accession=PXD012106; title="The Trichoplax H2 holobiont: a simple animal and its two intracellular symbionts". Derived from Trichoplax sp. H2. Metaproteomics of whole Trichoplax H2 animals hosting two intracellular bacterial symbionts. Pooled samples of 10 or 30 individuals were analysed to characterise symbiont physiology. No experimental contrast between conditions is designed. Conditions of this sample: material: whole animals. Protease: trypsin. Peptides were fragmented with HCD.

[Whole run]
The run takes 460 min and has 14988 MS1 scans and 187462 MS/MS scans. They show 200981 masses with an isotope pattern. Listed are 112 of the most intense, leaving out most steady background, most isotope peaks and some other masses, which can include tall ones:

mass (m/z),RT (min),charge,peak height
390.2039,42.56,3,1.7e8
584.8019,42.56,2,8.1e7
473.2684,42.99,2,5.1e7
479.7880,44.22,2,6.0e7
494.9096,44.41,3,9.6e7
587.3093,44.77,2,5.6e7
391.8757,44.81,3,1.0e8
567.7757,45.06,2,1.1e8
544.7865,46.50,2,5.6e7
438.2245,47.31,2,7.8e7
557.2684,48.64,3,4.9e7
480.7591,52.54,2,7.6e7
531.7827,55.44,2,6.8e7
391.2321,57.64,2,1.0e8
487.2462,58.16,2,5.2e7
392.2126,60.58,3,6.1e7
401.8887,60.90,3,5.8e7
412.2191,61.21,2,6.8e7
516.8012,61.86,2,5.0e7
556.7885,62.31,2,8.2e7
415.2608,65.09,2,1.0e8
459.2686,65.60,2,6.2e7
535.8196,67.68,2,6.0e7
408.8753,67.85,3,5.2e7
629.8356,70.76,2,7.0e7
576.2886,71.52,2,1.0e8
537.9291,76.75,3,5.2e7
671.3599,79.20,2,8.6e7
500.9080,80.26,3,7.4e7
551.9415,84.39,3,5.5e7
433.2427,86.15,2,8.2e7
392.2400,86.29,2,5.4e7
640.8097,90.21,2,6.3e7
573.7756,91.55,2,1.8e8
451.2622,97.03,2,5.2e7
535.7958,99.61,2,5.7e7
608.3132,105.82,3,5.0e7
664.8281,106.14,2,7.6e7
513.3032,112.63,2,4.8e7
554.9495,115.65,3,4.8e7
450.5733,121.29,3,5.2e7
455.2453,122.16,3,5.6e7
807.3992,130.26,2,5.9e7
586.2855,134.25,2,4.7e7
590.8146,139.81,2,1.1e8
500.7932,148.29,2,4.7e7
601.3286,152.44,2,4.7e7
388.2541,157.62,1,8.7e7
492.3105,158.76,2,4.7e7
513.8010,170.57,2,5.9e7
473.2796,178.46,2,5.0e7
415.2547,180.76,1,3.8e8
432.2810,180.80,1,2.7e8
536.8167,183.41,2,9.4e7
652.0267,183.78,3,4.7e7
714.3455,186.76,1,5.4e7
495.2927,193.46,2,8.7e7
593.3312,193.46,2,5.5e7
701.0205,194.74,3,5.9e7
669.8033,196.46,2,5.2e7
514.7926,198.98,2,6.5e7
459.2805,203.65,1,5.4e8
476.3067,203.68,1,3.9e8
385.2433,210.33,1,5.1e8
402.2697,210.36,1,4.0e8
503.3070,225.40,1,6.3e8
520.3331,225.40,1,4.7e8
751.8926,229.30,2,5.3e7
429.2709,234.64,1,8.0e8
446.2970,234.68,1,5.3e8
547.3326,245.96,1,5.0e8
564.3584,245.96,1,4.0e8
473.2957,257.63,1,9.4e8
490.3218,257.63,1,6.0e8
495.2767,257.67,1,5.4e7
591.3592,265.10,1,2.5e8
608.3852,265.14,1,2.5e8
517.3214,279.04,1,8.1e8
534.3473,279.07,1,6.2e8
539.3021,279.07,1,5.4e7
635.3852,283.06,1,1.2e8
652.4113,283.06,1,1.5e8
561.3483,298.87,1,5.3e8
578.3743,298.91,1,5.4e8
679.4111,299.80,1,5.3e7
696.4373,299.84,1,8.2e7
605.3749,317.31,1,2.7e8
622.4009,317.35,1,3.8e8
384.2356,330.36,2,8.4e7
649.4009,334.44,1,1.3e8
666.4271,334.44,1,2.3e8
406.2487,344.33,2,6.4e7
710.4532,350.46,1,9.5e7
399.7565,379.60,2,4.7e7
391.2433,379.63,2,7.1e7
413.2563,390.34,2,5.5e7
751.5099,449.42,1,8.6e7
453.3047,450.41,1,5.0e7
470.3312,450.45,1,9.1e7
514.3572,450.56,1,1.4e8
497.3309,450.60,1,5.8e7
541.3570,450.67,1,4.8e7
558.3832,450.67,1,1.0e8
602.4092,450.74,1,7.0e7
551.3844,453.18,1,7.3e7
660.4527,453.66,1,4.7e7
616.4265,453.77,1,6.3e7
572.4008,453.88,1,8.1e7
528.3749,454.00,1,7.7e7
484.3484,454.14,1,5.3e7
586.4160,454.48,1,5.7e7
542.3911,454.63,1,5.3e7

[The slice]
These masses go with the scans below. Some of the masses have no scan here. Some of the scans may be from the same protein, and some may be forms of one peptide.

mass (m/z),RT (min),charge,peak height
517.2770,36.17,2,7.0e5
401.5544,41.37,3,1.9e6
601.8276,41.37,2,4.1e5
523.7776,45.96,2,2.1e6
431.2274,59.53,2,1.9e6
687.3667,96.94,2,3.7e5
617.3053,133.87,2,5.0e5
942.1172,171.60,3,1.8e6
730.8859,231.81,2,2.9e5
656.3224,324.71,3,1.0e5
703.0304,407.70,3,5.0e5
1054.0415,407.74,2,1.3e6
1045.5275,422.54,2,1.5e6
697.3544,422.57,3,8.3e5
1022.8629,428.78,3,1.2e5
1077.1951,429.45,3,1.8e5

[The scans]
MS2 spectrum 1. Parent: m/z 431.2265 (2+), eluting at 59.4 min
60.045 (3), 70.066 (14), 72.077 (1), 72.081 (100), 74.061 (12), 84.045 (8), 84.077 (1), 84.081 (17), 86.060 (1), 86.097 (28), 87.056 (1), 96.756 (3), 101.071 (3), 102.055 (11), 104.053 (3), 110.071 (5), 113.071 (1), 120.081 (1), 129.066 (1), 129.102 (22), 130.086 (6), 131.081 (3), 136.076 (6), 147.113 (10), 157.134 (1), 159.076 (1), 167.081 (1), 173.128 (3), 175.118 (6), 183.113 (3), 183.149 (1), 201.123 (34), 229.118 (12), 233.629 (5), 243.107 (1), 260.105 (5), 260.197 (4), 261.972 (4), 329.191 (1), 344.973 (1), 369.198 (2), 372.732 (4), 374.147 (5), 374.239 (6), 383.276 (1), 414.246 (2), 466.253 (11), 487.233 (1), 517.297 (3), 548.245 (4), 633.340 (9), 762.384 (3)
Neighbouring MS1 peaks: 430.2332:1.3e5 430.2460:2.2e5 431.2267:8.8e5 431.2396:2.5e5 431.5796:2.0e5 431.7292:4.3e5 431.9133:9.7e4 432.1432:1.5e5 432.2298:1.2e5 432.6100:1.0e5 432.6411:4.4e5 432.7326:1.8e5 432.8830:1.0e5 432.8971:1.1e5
Proposed sequence: VEMQNLK (confidence 0.95)
Protein: Myb-like domain-containing protein (TRIADDRAFT_51630, B3RK55, Trichoplax adhaerens)
Peaks accounted for:
- y1+ +K, 147.113
- y2+ +L, 260.197
- y3+ +N, 374.239
- y5+ +MQ, 633.340
- y6+ +E, 762.384
- b2+ +VE, 229.118
- y1-H2O+, 129.102
- y1-NH3+, 130.086
- a2+, 201.123
- int(QN), 243.107
- int(MQ), 260.105
- int(MQN), 374.147
- int(MQNL), 487.233
- imm(V), 72.081
- imm(E-H2O), 84.045
- imm(K-NH3), 84.081
- imm(L/I), 86.097
- imm(N), 87.056
- imm(Q), 101.071
- imm(E), 102.055
- imm(M), 104.053

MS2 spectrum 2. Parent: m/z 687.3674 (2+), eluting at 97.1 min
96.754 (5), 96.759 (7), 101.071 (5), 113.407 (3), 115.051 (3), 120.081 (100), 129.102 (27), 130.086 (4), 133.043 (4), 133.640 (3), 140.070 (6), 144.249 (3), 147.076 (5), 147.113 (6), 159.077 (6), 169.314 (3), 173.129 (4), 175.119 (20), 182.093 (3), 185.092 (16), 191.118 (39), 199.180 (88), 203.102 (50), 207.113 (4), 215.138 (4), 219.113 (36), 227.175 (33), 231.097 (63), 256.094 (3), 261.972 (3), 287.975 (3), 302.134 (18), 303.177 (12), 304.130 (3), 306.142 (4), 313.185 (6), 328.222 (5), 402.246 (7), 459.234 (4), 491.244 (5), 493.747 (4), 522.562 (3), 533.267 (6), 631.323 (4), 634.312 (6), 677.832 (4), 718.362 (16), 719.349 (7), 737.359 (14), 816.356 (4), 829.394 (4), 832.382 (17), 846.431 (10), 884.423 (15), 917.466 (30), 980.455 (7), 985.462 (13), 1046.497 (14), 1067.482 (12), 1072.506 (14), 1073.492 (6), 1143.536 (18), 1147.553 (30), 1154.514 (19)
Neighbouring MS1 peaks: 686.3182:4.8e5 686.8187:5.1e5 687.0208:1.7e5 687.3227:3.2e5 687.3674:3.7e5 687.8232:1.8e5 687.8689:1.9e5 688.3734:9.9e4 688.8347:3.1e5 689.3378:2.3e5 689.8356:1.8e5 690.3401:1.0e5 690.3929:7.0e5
Proposed sequence: LITEAQNLNTEK (confidence 0.99)
Protein: Dynamin N-terminal domain-containing protein (TRIADDRAFT_54952, B3RTG0, Trichoplax adhaerens)
Peaks accounted for:
- y1+ +K, 147.113
- y4+ +NTE, 491.244
- y6+ +NL, 718.362
- y7+ +Q, 846.431
- y8+ +A, 917.466
- y8++, 459.234
- y9+ +E, 1046.497
- y10+ +T, 1147.553
- b2+ +LI, 227.175
- b3+ +T, 328.222
- y1-H2O+, 129.102
- y1-NH3+, 130.086
- y7-NH3+, 829.394
- a2+, 199.180
- int(TEA), 302.134
- imm(Q), 101.071

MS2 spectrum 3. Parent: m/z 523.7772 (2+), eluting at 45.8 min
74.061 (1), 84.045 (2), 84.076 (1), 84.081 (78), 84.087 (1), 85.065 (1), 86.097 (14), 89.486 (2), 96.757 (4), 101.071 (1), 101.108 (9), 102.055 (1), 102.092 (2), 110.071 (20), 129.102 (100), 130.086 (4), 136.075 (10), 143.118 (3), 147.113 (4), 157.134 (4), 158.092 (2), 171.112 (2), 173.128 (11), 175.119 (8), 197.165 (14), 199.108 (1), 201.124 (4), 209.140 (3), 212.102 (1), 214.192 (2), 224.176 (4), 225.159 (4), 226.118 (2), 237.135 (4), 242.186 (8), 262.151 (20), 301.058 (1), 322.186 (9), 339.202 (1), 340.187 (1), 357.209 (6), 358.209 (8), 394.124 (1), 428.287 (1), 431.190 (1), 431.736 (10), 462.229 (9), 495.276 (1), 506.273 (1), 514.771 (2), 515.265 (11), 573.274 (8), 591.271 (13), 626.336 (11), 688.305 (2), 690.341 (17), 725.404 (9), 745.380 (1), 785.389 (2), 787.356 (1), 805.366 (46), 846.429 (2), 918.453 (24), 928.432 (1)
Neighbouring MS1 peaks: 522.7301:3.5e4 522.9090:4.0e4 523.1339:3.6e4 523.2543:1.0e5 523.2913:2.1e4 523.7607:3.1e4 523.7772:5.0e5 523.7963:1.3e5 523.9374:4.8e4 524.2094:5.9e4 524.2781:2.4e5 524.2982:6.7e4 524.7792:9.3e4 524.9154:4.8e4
Proposed sequence: KIDVEAESR (confidence 0.99)
Protein: Myb-like domain-containing protein (TRIADDRAFT_51630, B3RK55, Trichoplax adhaerens)
Peaks accounted for:
- y1+ +R, 175.119
- y2+ +S, 262.151
- y4+ +AE, 462.229
- y5+ +E, 591.271
- y6+ +V, 690.341
- y7+ +D, 805.366
- y8+ +I, 918.453
- b2+ +KI, 242.186
- b3+ +D, 357.209
- y1-NH3+, 158.092
- y7-H2O+, 787.356
- b2-H2O+, 224.176
- b2-NH3+, 225.159
- b3-H2O+, 339.202
- b3-NH3+, 340.187
- a1+, 101.108
- a2+, 214.192
- parent-H2O++, 514.771
- parent-NH3++, 515.265
- imm(E-H2O), 84.045
- imm(K-NH3), 84.081
- imm(L/I), 86.097
- imm(E), 102.055

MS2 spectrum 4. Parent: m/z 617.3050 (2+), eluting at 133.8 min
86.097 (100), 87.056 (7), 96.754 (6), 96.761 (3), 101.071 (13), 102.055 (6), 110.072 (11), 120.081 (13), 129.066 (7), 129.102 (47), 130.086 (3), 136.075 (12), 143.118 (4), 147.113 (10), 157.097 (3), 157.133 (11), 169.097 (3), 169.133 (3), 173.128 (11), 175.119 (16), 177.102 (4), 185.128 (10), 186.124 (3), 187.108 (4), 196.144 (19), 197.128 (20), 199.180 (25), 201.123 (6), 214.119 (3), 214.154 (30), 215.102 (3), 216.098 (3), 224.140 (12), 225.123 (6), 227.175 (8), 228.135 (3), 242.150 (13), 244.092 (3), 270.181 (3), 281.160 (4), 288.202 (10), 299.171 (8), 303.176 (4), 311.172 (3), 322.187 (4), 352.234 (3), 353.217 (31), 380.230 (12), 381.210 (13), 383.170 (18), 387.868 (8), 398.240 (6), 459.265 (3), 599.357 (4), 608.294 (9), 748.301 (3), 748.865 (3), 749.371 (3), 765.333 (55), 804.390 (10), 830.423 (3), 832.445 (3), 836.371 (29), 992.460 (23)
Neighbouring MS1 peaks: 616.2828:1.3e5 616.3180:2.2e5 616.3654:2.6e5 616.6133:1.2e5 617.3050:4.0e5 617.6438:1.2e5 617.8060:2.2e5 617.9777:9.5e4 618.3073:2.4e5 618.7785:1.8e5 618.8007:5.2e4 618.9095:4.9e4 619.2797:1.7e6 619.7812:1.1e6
Proposed sequence: QLGVAPGC(+57.02)EFR (confidence 0.99)
Protein: TraB domain-containing protein (TRIADDRAFT_56379, B3RXZ0, Trichoplax adhaerens)
Peaks accounted for:
- y1+ +R, 175.119
- y2+ +F, 322.187
- y6+, 765.333
- y6++, 383.170
- y7+ +A, 836.371
- y9+ +GV, 992.460
- b2+ +QL, 242.150
- b3+ +G, 299.171
- b4+ +V, 398.240
- y6-NH3+, 748.301
- b2-H2O+, 224.140
- b2-NH3+, 225.123
- b3-H2O+, 281.160
- b4-H2O+, 380.230
- b4-NH3+, 381.210
- a1+, 101.071
- a2+, 214.154
- parent-H2O++, 608.294
- int(GV-CO), 129.102
- int(GV), 157.097
- int(AP), 169.097
- int(GVA), 228.135
- int(LGV), 270.181
- imm(L/I), 86.097
- imm(E), 102.055
- imm(F), 120.081

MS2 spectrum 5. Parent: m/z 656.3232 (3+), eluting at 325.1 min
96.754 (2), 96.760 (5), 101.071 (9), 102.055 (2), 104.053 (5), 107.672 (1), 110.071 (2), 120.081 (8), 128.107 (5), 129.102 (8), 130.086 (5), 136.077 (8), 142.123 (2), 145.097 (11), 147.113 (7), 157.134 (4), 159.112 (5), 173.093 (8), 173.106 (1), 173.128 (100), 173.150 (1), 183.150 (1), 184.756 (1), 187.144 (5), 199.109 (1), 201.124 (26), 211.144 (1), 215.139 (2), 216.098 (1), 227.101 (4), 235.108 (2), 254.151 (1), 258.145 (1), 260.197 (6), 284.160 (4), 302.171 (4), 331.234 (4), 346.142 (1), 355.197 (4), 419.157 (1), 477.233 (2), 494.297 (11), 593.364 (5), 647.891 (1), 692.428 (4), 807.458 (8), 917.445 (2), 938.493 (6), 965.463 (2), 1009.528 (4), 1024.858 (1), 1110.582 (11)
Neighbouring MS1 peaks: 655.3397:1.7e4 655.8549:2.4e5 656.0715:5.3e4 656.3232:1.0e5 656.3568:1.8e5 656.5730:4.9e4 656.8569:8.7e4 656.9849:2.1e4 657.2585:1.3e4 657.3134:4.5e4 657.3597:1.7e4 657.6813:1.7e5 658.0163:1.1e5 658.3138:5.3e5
Proposed sequence: TAMNLC(+57.02)ERC(+57.02)KIDASGLK (confidence 0.50)
Protein: Dynamin N-terminal domain-containing protein (TRIADDRAFT_54952, B3RTG0, Trichoplax adhaerens), if the peptide is right
Peaks accounted for:
- y1+ +K, 147.113
- y2+ +L, 260.197
- y3++ +G, 159.112
- b2+ +TA, 173.093
- y1-H2O+, 129.102
- y1-NH3+, 130.086
- a2+, 145.097
- imm(E), 102.055
- imm(M), 104.053
Looks chimeric with: TVTAMDVVYALK (2+), giving b2+ 201.124, b3+ 302.171, y3+ 331.234, y4+ 494.297, y5+ 593.364, y7+ 807.458, y10+ 1110.582

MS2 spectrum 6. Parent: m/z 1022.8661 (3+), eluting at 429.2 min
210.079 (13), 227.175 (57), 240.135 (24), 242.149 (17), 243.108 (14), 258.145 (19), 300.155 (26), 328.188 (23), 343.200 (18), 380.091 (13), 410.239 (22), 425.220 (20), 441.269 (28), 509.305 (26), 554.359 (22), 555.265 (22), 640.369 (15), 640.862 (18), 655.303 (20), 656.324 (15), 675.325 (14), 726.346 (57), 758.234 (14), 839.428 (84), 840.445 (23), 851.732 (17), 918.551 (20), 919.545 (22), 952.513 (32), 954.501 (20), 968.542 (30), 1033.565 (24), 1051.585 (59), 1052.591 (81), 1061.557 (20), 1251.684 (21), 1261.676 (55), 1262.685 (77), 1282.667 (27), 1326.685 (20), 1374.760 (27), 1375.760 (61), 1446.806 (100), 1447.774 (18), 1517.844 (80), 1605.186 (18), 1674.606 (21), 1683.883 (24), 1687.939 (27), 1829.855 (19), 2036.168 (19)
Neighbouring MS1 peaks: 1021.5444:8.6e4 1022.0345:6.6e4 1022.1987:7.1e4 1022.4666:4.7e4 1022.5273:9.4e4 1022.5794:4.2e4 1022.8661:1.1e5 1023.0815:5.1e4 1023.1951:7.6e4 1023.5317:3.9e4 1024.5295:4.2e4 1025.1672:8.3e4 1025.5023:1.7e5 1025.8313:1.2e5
Proposed sequence: unknown

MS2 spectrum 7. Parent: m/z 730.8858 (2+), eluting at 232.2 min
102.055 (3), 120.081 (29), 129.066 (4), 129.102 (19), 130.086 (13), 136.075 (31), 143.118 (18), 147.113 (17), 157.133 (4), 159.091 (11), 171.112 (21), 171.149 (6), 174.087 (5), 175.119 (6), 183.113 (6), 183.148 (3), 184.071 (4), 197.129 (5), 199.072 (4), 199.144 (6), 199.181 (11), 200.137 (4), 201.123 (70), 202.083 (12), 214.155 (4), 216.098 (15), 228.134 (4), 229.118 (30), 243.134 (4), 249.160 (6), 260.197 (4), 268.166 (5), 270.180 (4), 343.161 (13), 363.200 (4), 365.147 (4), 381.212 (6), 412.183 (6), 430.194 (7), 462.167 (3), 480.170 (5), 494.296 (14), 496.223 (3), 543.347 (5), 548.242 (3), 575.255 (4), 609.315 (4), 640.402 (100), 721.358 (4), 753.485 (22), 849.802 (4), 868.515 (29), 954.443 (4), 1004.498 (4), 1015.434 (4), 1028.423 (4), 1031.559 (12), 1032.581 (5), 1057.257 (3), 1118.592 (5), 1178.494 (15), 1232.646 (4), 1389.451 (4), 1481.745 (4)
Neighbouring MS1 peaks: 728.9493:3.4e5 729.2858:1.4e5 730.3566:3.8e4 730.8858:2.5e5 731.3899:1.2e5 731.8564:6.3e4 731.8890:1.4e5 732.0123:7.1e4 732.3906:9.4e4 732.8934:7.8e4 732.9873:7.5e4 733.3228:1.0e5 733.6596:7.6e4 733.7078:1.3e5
Proposed sequence: DINSYDLPPSVIK (confidence 0.99)
Protein: TraB domain-containing protein (TRIADDRAFT_56379, B3RXZ0, Trichoplax adhaerens)
Peaks accounted for:
- y1+ +K, 147.113
- y2+ +I, 260.197
- y5+ +PSV, 543.347
- y6+ +P, 640.402
- y7+ +L, 753.485
- y8+ +D, 868.515
- y10+ +SY, 1118.592
- y11+ +N, 1232.646
- b2+ +DI, 229.118
- b3+ +N, 343.161
- b4+ +S, 430.194
- y1-H2O+, 129.102
- y1-NH3+, 130.086
- b4-H2O+, 412.183
- a2+, 201.123
- int(NS-CO), 174.087
- int(NS-H2O), 184.071
- int(IN-CO), 200.137
- int(NS), 202.083
- int(IN), 228.134
- int(NSY), 365.147
- int(PPSV), 381.212
- int(NSYD), 480.170
- int(PPSVI), 494.296
- imm(Y), 136.075

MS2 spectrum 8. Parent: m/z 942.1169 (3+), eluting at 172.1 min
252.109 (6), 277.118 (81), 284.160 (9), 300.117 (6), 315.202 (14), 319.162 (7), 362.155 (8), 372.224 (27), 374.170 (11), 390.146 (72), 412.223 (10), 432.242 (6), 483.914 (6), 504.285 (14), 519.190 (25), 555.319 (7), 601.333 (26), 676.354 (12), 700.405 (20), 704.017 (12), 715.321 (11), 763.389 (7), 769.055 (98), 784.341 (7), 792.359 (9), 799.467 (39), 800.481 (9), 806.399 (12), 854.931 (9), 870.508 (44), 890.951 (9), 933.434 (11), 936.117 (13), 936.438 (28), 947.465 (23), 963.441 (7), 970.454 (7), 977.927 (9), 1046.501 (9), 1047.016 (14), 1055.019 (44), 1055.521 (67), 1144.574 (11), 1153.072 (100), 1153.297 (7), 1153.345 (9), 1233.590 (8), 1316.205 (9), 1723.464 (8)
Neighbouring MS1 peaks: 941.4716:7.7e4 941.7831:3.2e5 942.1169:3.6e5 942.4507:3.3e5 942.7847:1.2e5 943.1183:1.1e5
Proposed sequence: no reliable match

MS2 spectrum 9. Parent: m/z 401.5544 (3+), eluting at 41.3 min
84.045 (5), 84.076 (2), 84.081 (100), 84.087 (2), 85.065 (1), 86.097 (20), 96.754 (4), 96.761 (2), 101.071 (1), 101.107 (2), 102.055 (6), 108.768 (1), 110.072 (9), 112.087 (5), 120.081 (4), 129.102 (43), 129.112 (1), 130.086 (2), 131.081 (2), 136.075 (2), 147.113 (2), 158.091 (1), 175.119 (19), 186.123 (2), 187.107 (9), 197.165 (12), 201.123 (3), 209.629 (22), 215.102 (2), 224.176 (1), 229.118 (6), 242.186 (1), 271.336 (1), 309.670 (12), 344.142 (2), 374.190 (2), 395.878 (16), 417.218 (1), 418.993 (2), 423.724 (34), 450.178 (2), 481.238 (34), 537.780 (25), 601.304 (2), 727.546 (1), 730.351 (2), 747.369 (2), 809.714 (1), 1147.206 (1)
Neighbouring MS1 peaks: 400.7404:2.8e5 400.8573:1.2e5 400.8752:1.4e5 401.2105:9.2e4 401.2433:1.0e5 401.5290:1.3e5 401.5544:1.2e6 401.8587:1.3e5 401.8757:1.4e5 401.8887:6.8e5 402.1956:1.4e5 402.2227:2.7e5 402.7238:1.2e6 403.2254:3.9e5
Against scan 3, this peptide measures about 156.10 Da heavier. Recurring here: scan 3's b2+ and y1+. Shifted by that mass: that scan's y5+ to 747.369 (y6+ here).
Proposed sequence: KIDVEAESRR (confidence 0.99)
Protein: Myb-like domain-containing protein (TRIADDRAFT_51630, B3RK55, Trichoplax adhaerens)
Peaks accounted for:
- y1+ +R, 175.119
- y3++ +SR, 209.629
- y5++ +AE, 309.670
- y6+ +E, 747.369
- y6++, 374.190
- y7++ +V, 423.724
- y8++ +D, 481.238
- y9++ +I, 537.780
- b2+ +KI, 242.186
- y1-NH3+, 158.091
- y5-NH3+, 601.304
- y6-NH3+, 730.351
- b2-H2O+, 224.176
- a1+, 101.107
- parent-NH3+++, 395.878
- int(DV-CO), 187.107
- int(ID-CO), 201.123
- int(DV), 215.102
- int(ID), 229.118
- imm(E-H2O), 84.045
- imm(K-NH3), 84.081
- imm(L/I), 86.097
- imm(E), 102.055
- imm(R-NH3), 112.087
- imm(R), 129.112

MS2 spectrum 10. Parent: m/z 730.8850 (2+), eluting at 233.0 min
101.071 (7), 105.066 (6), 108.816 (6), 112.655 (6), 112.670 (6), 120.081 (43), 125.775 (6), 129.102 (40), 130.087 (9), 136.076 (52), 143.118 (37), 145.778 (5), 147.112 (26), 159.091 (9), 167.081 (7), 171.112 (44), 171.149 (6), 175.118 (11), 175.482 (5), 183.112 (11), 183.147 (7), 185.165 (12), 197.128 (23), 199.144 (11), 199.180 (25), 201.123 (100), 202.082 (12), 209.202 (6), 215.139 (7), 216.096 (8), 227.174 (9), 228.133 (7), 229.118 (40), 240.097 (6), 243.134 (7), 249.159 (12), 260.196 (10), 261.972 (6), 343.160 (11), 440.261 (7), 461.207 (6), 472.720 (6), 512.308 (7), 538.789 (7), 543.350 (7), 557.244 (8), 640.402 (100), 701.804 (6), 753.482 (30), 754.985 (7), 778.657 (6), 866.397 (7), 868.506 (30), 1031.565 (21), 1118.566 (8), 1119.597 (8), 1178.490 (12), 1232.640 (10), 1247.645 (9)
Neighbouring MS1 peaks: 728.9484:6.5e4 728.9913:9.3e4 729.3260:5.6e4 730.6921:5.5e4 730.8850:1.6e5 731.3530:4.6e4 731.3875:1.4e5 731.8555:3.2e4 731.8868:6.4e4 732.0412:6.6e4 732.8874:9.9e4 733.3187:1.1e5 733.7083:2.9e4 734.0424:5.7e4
The same precursor as scan 7. Recurring here: that scan's b3+, y1+, y2+, y5+, y6+, y7+, y8+ and y11+.
Proposed sequence: DINSYDLPPSVIK (confidence 0.99)
Protein: TraB domain-containing protein (TRIADDRAFT_56379, B3RXZ0, Trichoplax adhaerens)
Peaks accounted for:
- y1+ +K, 147.112
- y2+ +I, 260.196
- y5+ +PSV, 543.350
- y6+ +P, 640.402
- y7+ +L, 753.482
- y8+ +D, 868.506
- y9+ +Y, 1031.565
- y11+ +NS, 1232.640
- b2+ +DI, 229.118
- b3+ +N, 343.160
- y1-H2O+, 129.102
- y1-NH3+, 130.087
- a2+, 201.123
- int(NS), 202.082
- int(IN), 228.133
- imm(Y), 136.076

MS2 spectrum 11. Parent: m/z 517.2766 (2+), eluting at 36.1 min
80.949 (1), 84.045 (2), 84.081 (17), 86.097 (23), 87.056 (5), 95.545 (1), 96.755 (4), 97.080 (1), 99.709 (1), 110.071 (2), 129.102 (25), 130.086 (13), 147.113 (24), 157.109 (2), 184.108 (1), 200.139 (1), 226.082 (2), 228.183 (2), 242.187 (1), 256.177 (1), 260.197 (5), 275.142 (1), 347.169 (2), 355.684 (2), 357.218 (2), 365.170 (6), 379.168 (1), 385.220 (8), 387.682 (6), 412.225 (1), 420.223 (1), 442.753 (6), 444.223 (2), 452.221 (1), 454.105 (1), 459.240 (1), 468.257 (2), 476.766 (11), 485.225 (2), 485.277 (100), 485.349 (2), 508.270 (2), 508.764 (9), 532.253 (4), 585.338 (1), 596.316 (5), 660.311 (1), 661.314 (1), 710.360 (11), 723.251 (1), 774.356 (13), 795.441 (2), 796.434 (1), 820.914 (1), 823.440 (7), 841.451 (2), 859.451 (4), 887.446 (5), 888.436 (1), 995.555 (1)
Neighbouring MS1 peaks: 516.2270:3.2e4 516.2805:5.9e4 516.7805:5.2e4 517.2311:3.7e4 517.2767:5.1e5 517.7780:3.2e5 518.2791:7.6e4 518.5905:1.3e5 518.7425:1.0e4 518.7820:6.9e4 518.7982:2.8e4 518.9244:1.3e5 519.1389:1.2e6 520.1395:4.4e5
Proposed sequence: RVEM(+15.99)QNLK (confidence 0.99)
Protein: Myb-like domain-containing protein (TRIADDRAFT_51630, B3RK55, Trichoplax adhaerens)
Peaks accounted for:
- y1+ +K, 147.113
- y2+ +L, 260.197
- b2+ +RV, 256.177
- b3+ +E, 385.220
- b4+ +M(+15.99), 532.253
- b5+ +Q, 660.311
- b6+ +N, 774.356
- b6++, 387.682
- b7+ +L, 887.446
- b7++, 444.223
- y1-H2O+, 129.102
- y1-NH3+, 130.086
- y2-H2O+, 242.187
- y4-NH3+, 485.277
- y5-CH4SO+, 585.338
- b4-CH4SO+, 468.257
- b5-CH4SO+, 596.316
- b6-CH4SO+, 710.360
- b6-NH3++, 379.168
- b7-CH4SO+, 823.440
- a2+, 228.183
- a7+, 859.451
- parent-H2O++, 508.270
- parent-NH3++, 508.764
- imm(E-H2O), 84.045
- imm(K-NH3), 84.081
- imm(L/I), 86.097
- imm(N), 87.056

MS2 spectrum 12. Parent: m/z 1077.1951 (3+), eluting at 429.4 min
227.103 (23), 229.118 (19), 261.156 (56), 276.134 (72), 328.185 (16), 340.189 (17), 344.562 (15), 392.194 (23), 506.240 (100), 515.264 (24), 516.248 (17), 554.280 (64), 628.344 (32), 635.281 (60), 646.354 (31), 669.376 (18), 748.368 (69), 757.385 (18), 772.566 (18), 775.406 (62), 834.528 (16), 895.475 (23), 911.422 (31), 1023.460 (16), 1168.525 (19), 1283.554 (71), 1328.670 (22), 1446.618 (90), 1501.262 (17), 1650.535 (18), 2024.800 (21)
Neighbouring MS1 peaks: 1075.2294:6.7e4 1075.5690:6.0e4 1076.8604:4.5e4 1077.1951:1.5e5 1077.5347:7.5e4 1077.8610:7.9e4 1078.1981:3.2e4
Proposed sequence: SIFQGLEPELVDIVEIYDEQYLENMNK selected as M+1 (confidence 0.90)
Protein: Dynamin N-terminal domain-containing protein (TRIADDRAFT_54952, B3RTG0, Trichoplax adhaerens)
Peaks accounted for:
- y2+ +NK, 261.156
- y3+ +M, 392.194
- y4+ +N, 506.240
- y5+ +E, 635.281
- y6+ +L, 748.368
- y7+ +Y, 911.422
- y9+ +EQ, 1168.525
- y10+ +D, 1283.554
- y11+ +Y, 1446.618
- b6+, 646.354
- b7+ +E, 775.406
- b12+, 1328.670
- b5-H2O+, 515.264
- b5-NH3+, 516.248
- b6-H2O+, 628.344
- b7-H2O+, 757.385
- int(EP), 227.103
- int(DI), 229.118
- int(FQ), 276.134
- int(LVD), 328.185
- int(PELVD), 554.280

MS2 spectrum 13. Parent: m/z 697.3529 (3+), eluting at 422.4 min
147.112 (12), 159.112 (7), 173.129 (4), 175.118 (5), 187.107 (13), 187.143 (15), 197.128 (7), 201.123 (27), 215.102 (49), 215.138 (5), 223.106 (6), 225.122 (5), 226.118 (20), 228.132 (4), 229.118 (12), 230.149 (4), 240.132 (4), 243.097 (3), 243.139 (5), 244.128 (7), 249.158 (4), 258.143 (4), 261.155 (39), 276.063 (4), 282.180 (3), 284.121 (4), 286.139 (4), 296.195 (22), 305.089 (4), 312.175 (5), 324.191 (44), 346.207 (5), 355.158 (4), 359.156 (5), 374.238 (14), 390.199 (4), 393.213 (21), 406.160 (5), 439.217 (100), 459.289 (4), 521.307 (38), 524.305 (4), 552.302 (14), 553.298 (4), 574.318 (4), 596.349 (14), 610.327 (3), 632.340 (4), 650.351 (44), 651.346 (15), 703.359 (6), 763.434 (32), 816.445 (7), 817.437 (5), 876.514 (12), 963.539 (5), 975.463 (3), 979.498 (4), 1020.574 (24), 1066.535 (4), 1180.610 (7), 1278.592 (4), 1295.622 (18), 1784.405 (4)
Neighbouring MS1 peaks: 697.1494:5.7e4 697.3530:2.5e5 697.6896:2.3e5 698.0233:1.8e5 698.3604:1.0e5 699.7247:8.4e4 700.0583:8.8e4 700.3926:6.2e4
Proposed sequence: (-17.03)-QLVDLGSVDC(+57.02)GSLLEFLNK (confidence 0.99)
Protein: Myb-like domain-containing protein (TRIADDRAFT_51630, B3RK55, Trichoplax adhaerens)
Peaks accounted for:
- y1+ +K, 147.112
- y2+ +N, 261.155
- y3+ +L, 374.238
- y4+ +F, 521.307
- y5+ +E, 650.351
- y6+ +L, 763.434
- y7+ +L, 876.514
- y8+ +S, 963.539
- y9+ +G, 1020.574
- y10+ +C(+57.02), 1180.610
- y11+ +D, 1295.622
- b2+ +(-17.03)-QL, 225.122
- b3+ +V, 324.191
- b4+ +D, 439.217
- b5+ +L, 552.302
- y2-NH3+, 244.128
- y5-H2O+, 632.340
- y11-NH3+, 1278.592
- a2+, 197.128
- a3+, 296.195
- a5+, 524.305
- int(SV-CO), 159.112
- int(SL-CO), 173.129
- int(SV), 187.107
- int(SL), 201.123
- int(VD), 215.102
- int(LN), 228.132
- int(DL), 229.118
- int(LGS-H2O), 240.132
- int(LGS), 258.143
- int(DC(+57.02)), 276.063
- int(DLG), 286.139
- int(C(+57.02)GS), 305.089
- int(GSVD), 359.156
- int(LEF), 390.199

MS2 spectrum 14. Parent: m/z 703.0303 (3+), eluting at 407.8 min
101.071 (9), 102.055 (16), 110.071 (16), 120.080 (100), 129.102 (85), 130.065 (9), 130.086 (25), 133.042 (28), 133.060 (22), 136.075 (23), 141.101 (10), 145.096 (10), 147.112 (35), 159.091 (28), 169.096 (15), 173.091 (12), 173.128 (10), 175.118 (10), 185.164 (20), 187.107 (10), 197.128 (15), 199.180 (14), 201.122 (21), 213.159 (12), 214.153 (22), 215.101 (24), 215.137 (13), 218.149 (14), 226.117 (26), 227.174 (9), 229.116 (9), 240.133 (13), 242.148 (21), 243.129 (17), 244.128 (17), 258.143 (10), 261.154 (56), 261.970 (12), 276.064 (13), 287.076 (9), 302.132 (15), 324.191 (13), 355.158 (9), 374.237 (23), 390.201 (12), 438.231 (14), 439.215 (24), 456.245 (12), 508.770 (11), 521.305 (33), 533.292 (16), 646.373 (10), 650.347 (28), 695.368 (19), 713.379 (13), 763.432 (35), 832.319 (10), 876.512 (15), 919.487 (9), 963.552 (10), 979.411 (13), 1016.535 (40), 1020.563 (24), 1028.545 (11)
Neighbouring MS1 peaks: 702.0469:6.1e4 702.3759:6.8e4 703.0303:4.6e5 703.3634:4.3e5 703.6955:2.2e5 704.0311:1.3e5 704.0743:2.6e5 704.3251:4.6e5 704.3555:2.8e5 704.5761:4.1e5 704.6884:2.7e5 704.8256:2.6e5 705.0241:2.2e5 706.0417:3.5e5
Compared with scan 13, the neutral mass is about 17.03 Da heavier. Recurring here: that scan's y2+, y3+, y4+, y5+, y6+, y7+, y8+ and y9+. Moved by the same mass: that scan's b2+ to 242.148, b4+ to 456.245.
Proposed sequence: QLVDLGSVDC(+57.02)GSLLEFLNK (confidence 0.99)
Protein: Myb-like domain-containing protein (TRIADDRAFT_51630, B3RK55, Trichoplax adhaerens)
Peaks accounted for:
- y1+ +K, 147.112
- y2+ +N, 261.154
- y3+ +L, 374.237
- y4+ +F, 521.305
- y5+ +E, 650.347
- y6+ +L, 763.432
- y7+ +L, 876.512
- y8+ +S, 963.552
- y9+ +G, 1020.563
- b2+ +QL, 242.148
- b4+ +VD, 456.245
- b7+ +LGS, 713.379
- y1-H2O+, 129.102
- y1-NH3+, 130.086
- y2-NH3+, 244.128
- b3-NH3+, 324.191
- b4-H2O+, 438.231
- b4-NH3+, 439.215
- b7-H2O+, 695.368
- a1+, 101.071
- a2+, 214.153
- int(SV-H2O), 169.096
- int(SL-CO), 173.128
- int(LV-CO), 185.164
- int(SV), 187.107
- int(LL-CO), 199.180
- int(SL), 201.122
- int(LV), 213.159
- int(VD), 215.101
- int(LL), 227.174
- int(DL), 229.116
- int(LGS-H2O), 240.133
- int(LGS), 258.143
- int(DC(+57.02)), 276.064
- int(SVD), 302.132
- int(LEF), 390.201
- imm(E), 102.055
- imm(F), 120.080
- imm(C(cam)), 133.042

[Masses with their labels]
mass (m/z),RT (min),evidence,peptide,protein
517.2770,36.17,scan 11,RVEM(+15.99)QNLK,Myb-like domain-containing protein (B3RK55)
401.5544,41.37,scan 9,KIDVEAESRR,Myb-like domain-containing protein (B3RK55)
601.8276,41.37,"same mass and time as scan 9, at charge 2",KIDVEAESRR,Myb-like domain-containing protein (B3RK55)
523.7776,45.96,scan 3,KIDVEAESR,Myb-like domain-containing protein (B3RK55)
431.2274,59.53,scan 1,VEMQNLK,Myb-like domain-containing protein (B3RK55)
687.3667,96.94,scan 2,LITEAQNLNTEK,Dynamin N-terminal domain-containing protein (B3RTG0)
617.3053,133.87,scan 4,QLGVAPGC(+57.02)EFR,TraB domain-containing protein (B3RXZ0)
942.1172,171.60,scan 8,not assigned,-
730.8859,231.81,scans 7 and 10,DINSYDLPPSVIK,TraB domain-containing protein (B3RXZ0)
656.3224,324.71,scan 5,TAMNLC(+57.02)ERC(+57.02)KIDASGLK (uncertain),"Dynamin N-terminal domain-containing protein (B3RTG0), if the peptide is right"
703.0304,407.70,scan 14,QLVDLGSVDC(+57.02)GSLLEFLNK,Myb-like domain-containing protein (B3RK55)
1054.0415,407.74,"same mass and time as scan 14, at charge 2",QLVDLGSVDC(+57.02)GSLLEFLNK,Myb-like domain-containing protein (B3RK55)
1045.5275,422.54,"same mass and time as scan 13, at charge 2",(-17.03)-QLVDLGSVDC(+57.02)GSLLEFLNK,Myb-like domain-containing protein (B3RK55)
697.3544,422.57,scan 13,(-17.03)-QLVDLGSVDC(+57.02)GSLLEFLNK,Myb-like domain-containing protein (B3RK55)
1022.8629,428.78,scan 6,not assigned,-
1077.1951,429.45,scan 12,SIFQGLEPELVDIVEIYDEQYLENMNK selected as M+1,Dynamin N-terminal domain-containing protein (B3RTG0)

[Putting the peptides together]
- Scans 1, 3, 9, 11, 13 and 14: 5 peptides of Myb-like domain-containing protein (TRIADDRAFT_51630, B3RK55, Trichoplax adhaerens). These scans cover residues 167-202 of its 243 residues.
- Scans 2 and 12: 2 peptides of Dynamin N-terminal domain-containing protein (TRIADDRAFT_54952, B3RTG0, Trichoplax adhaerens). These scans cover residues 95-121 and 334-345 of its 800 residues. Scan 5 may belong here too.
- Scans 4, 7 and 10: 2 peptides of TraB domain-containing protein (TRIADDRAFT_56379, B3RXZ0, Trichoplax adhaerens). These scans cover residues 45-57 and 154-164 of its 171 residues.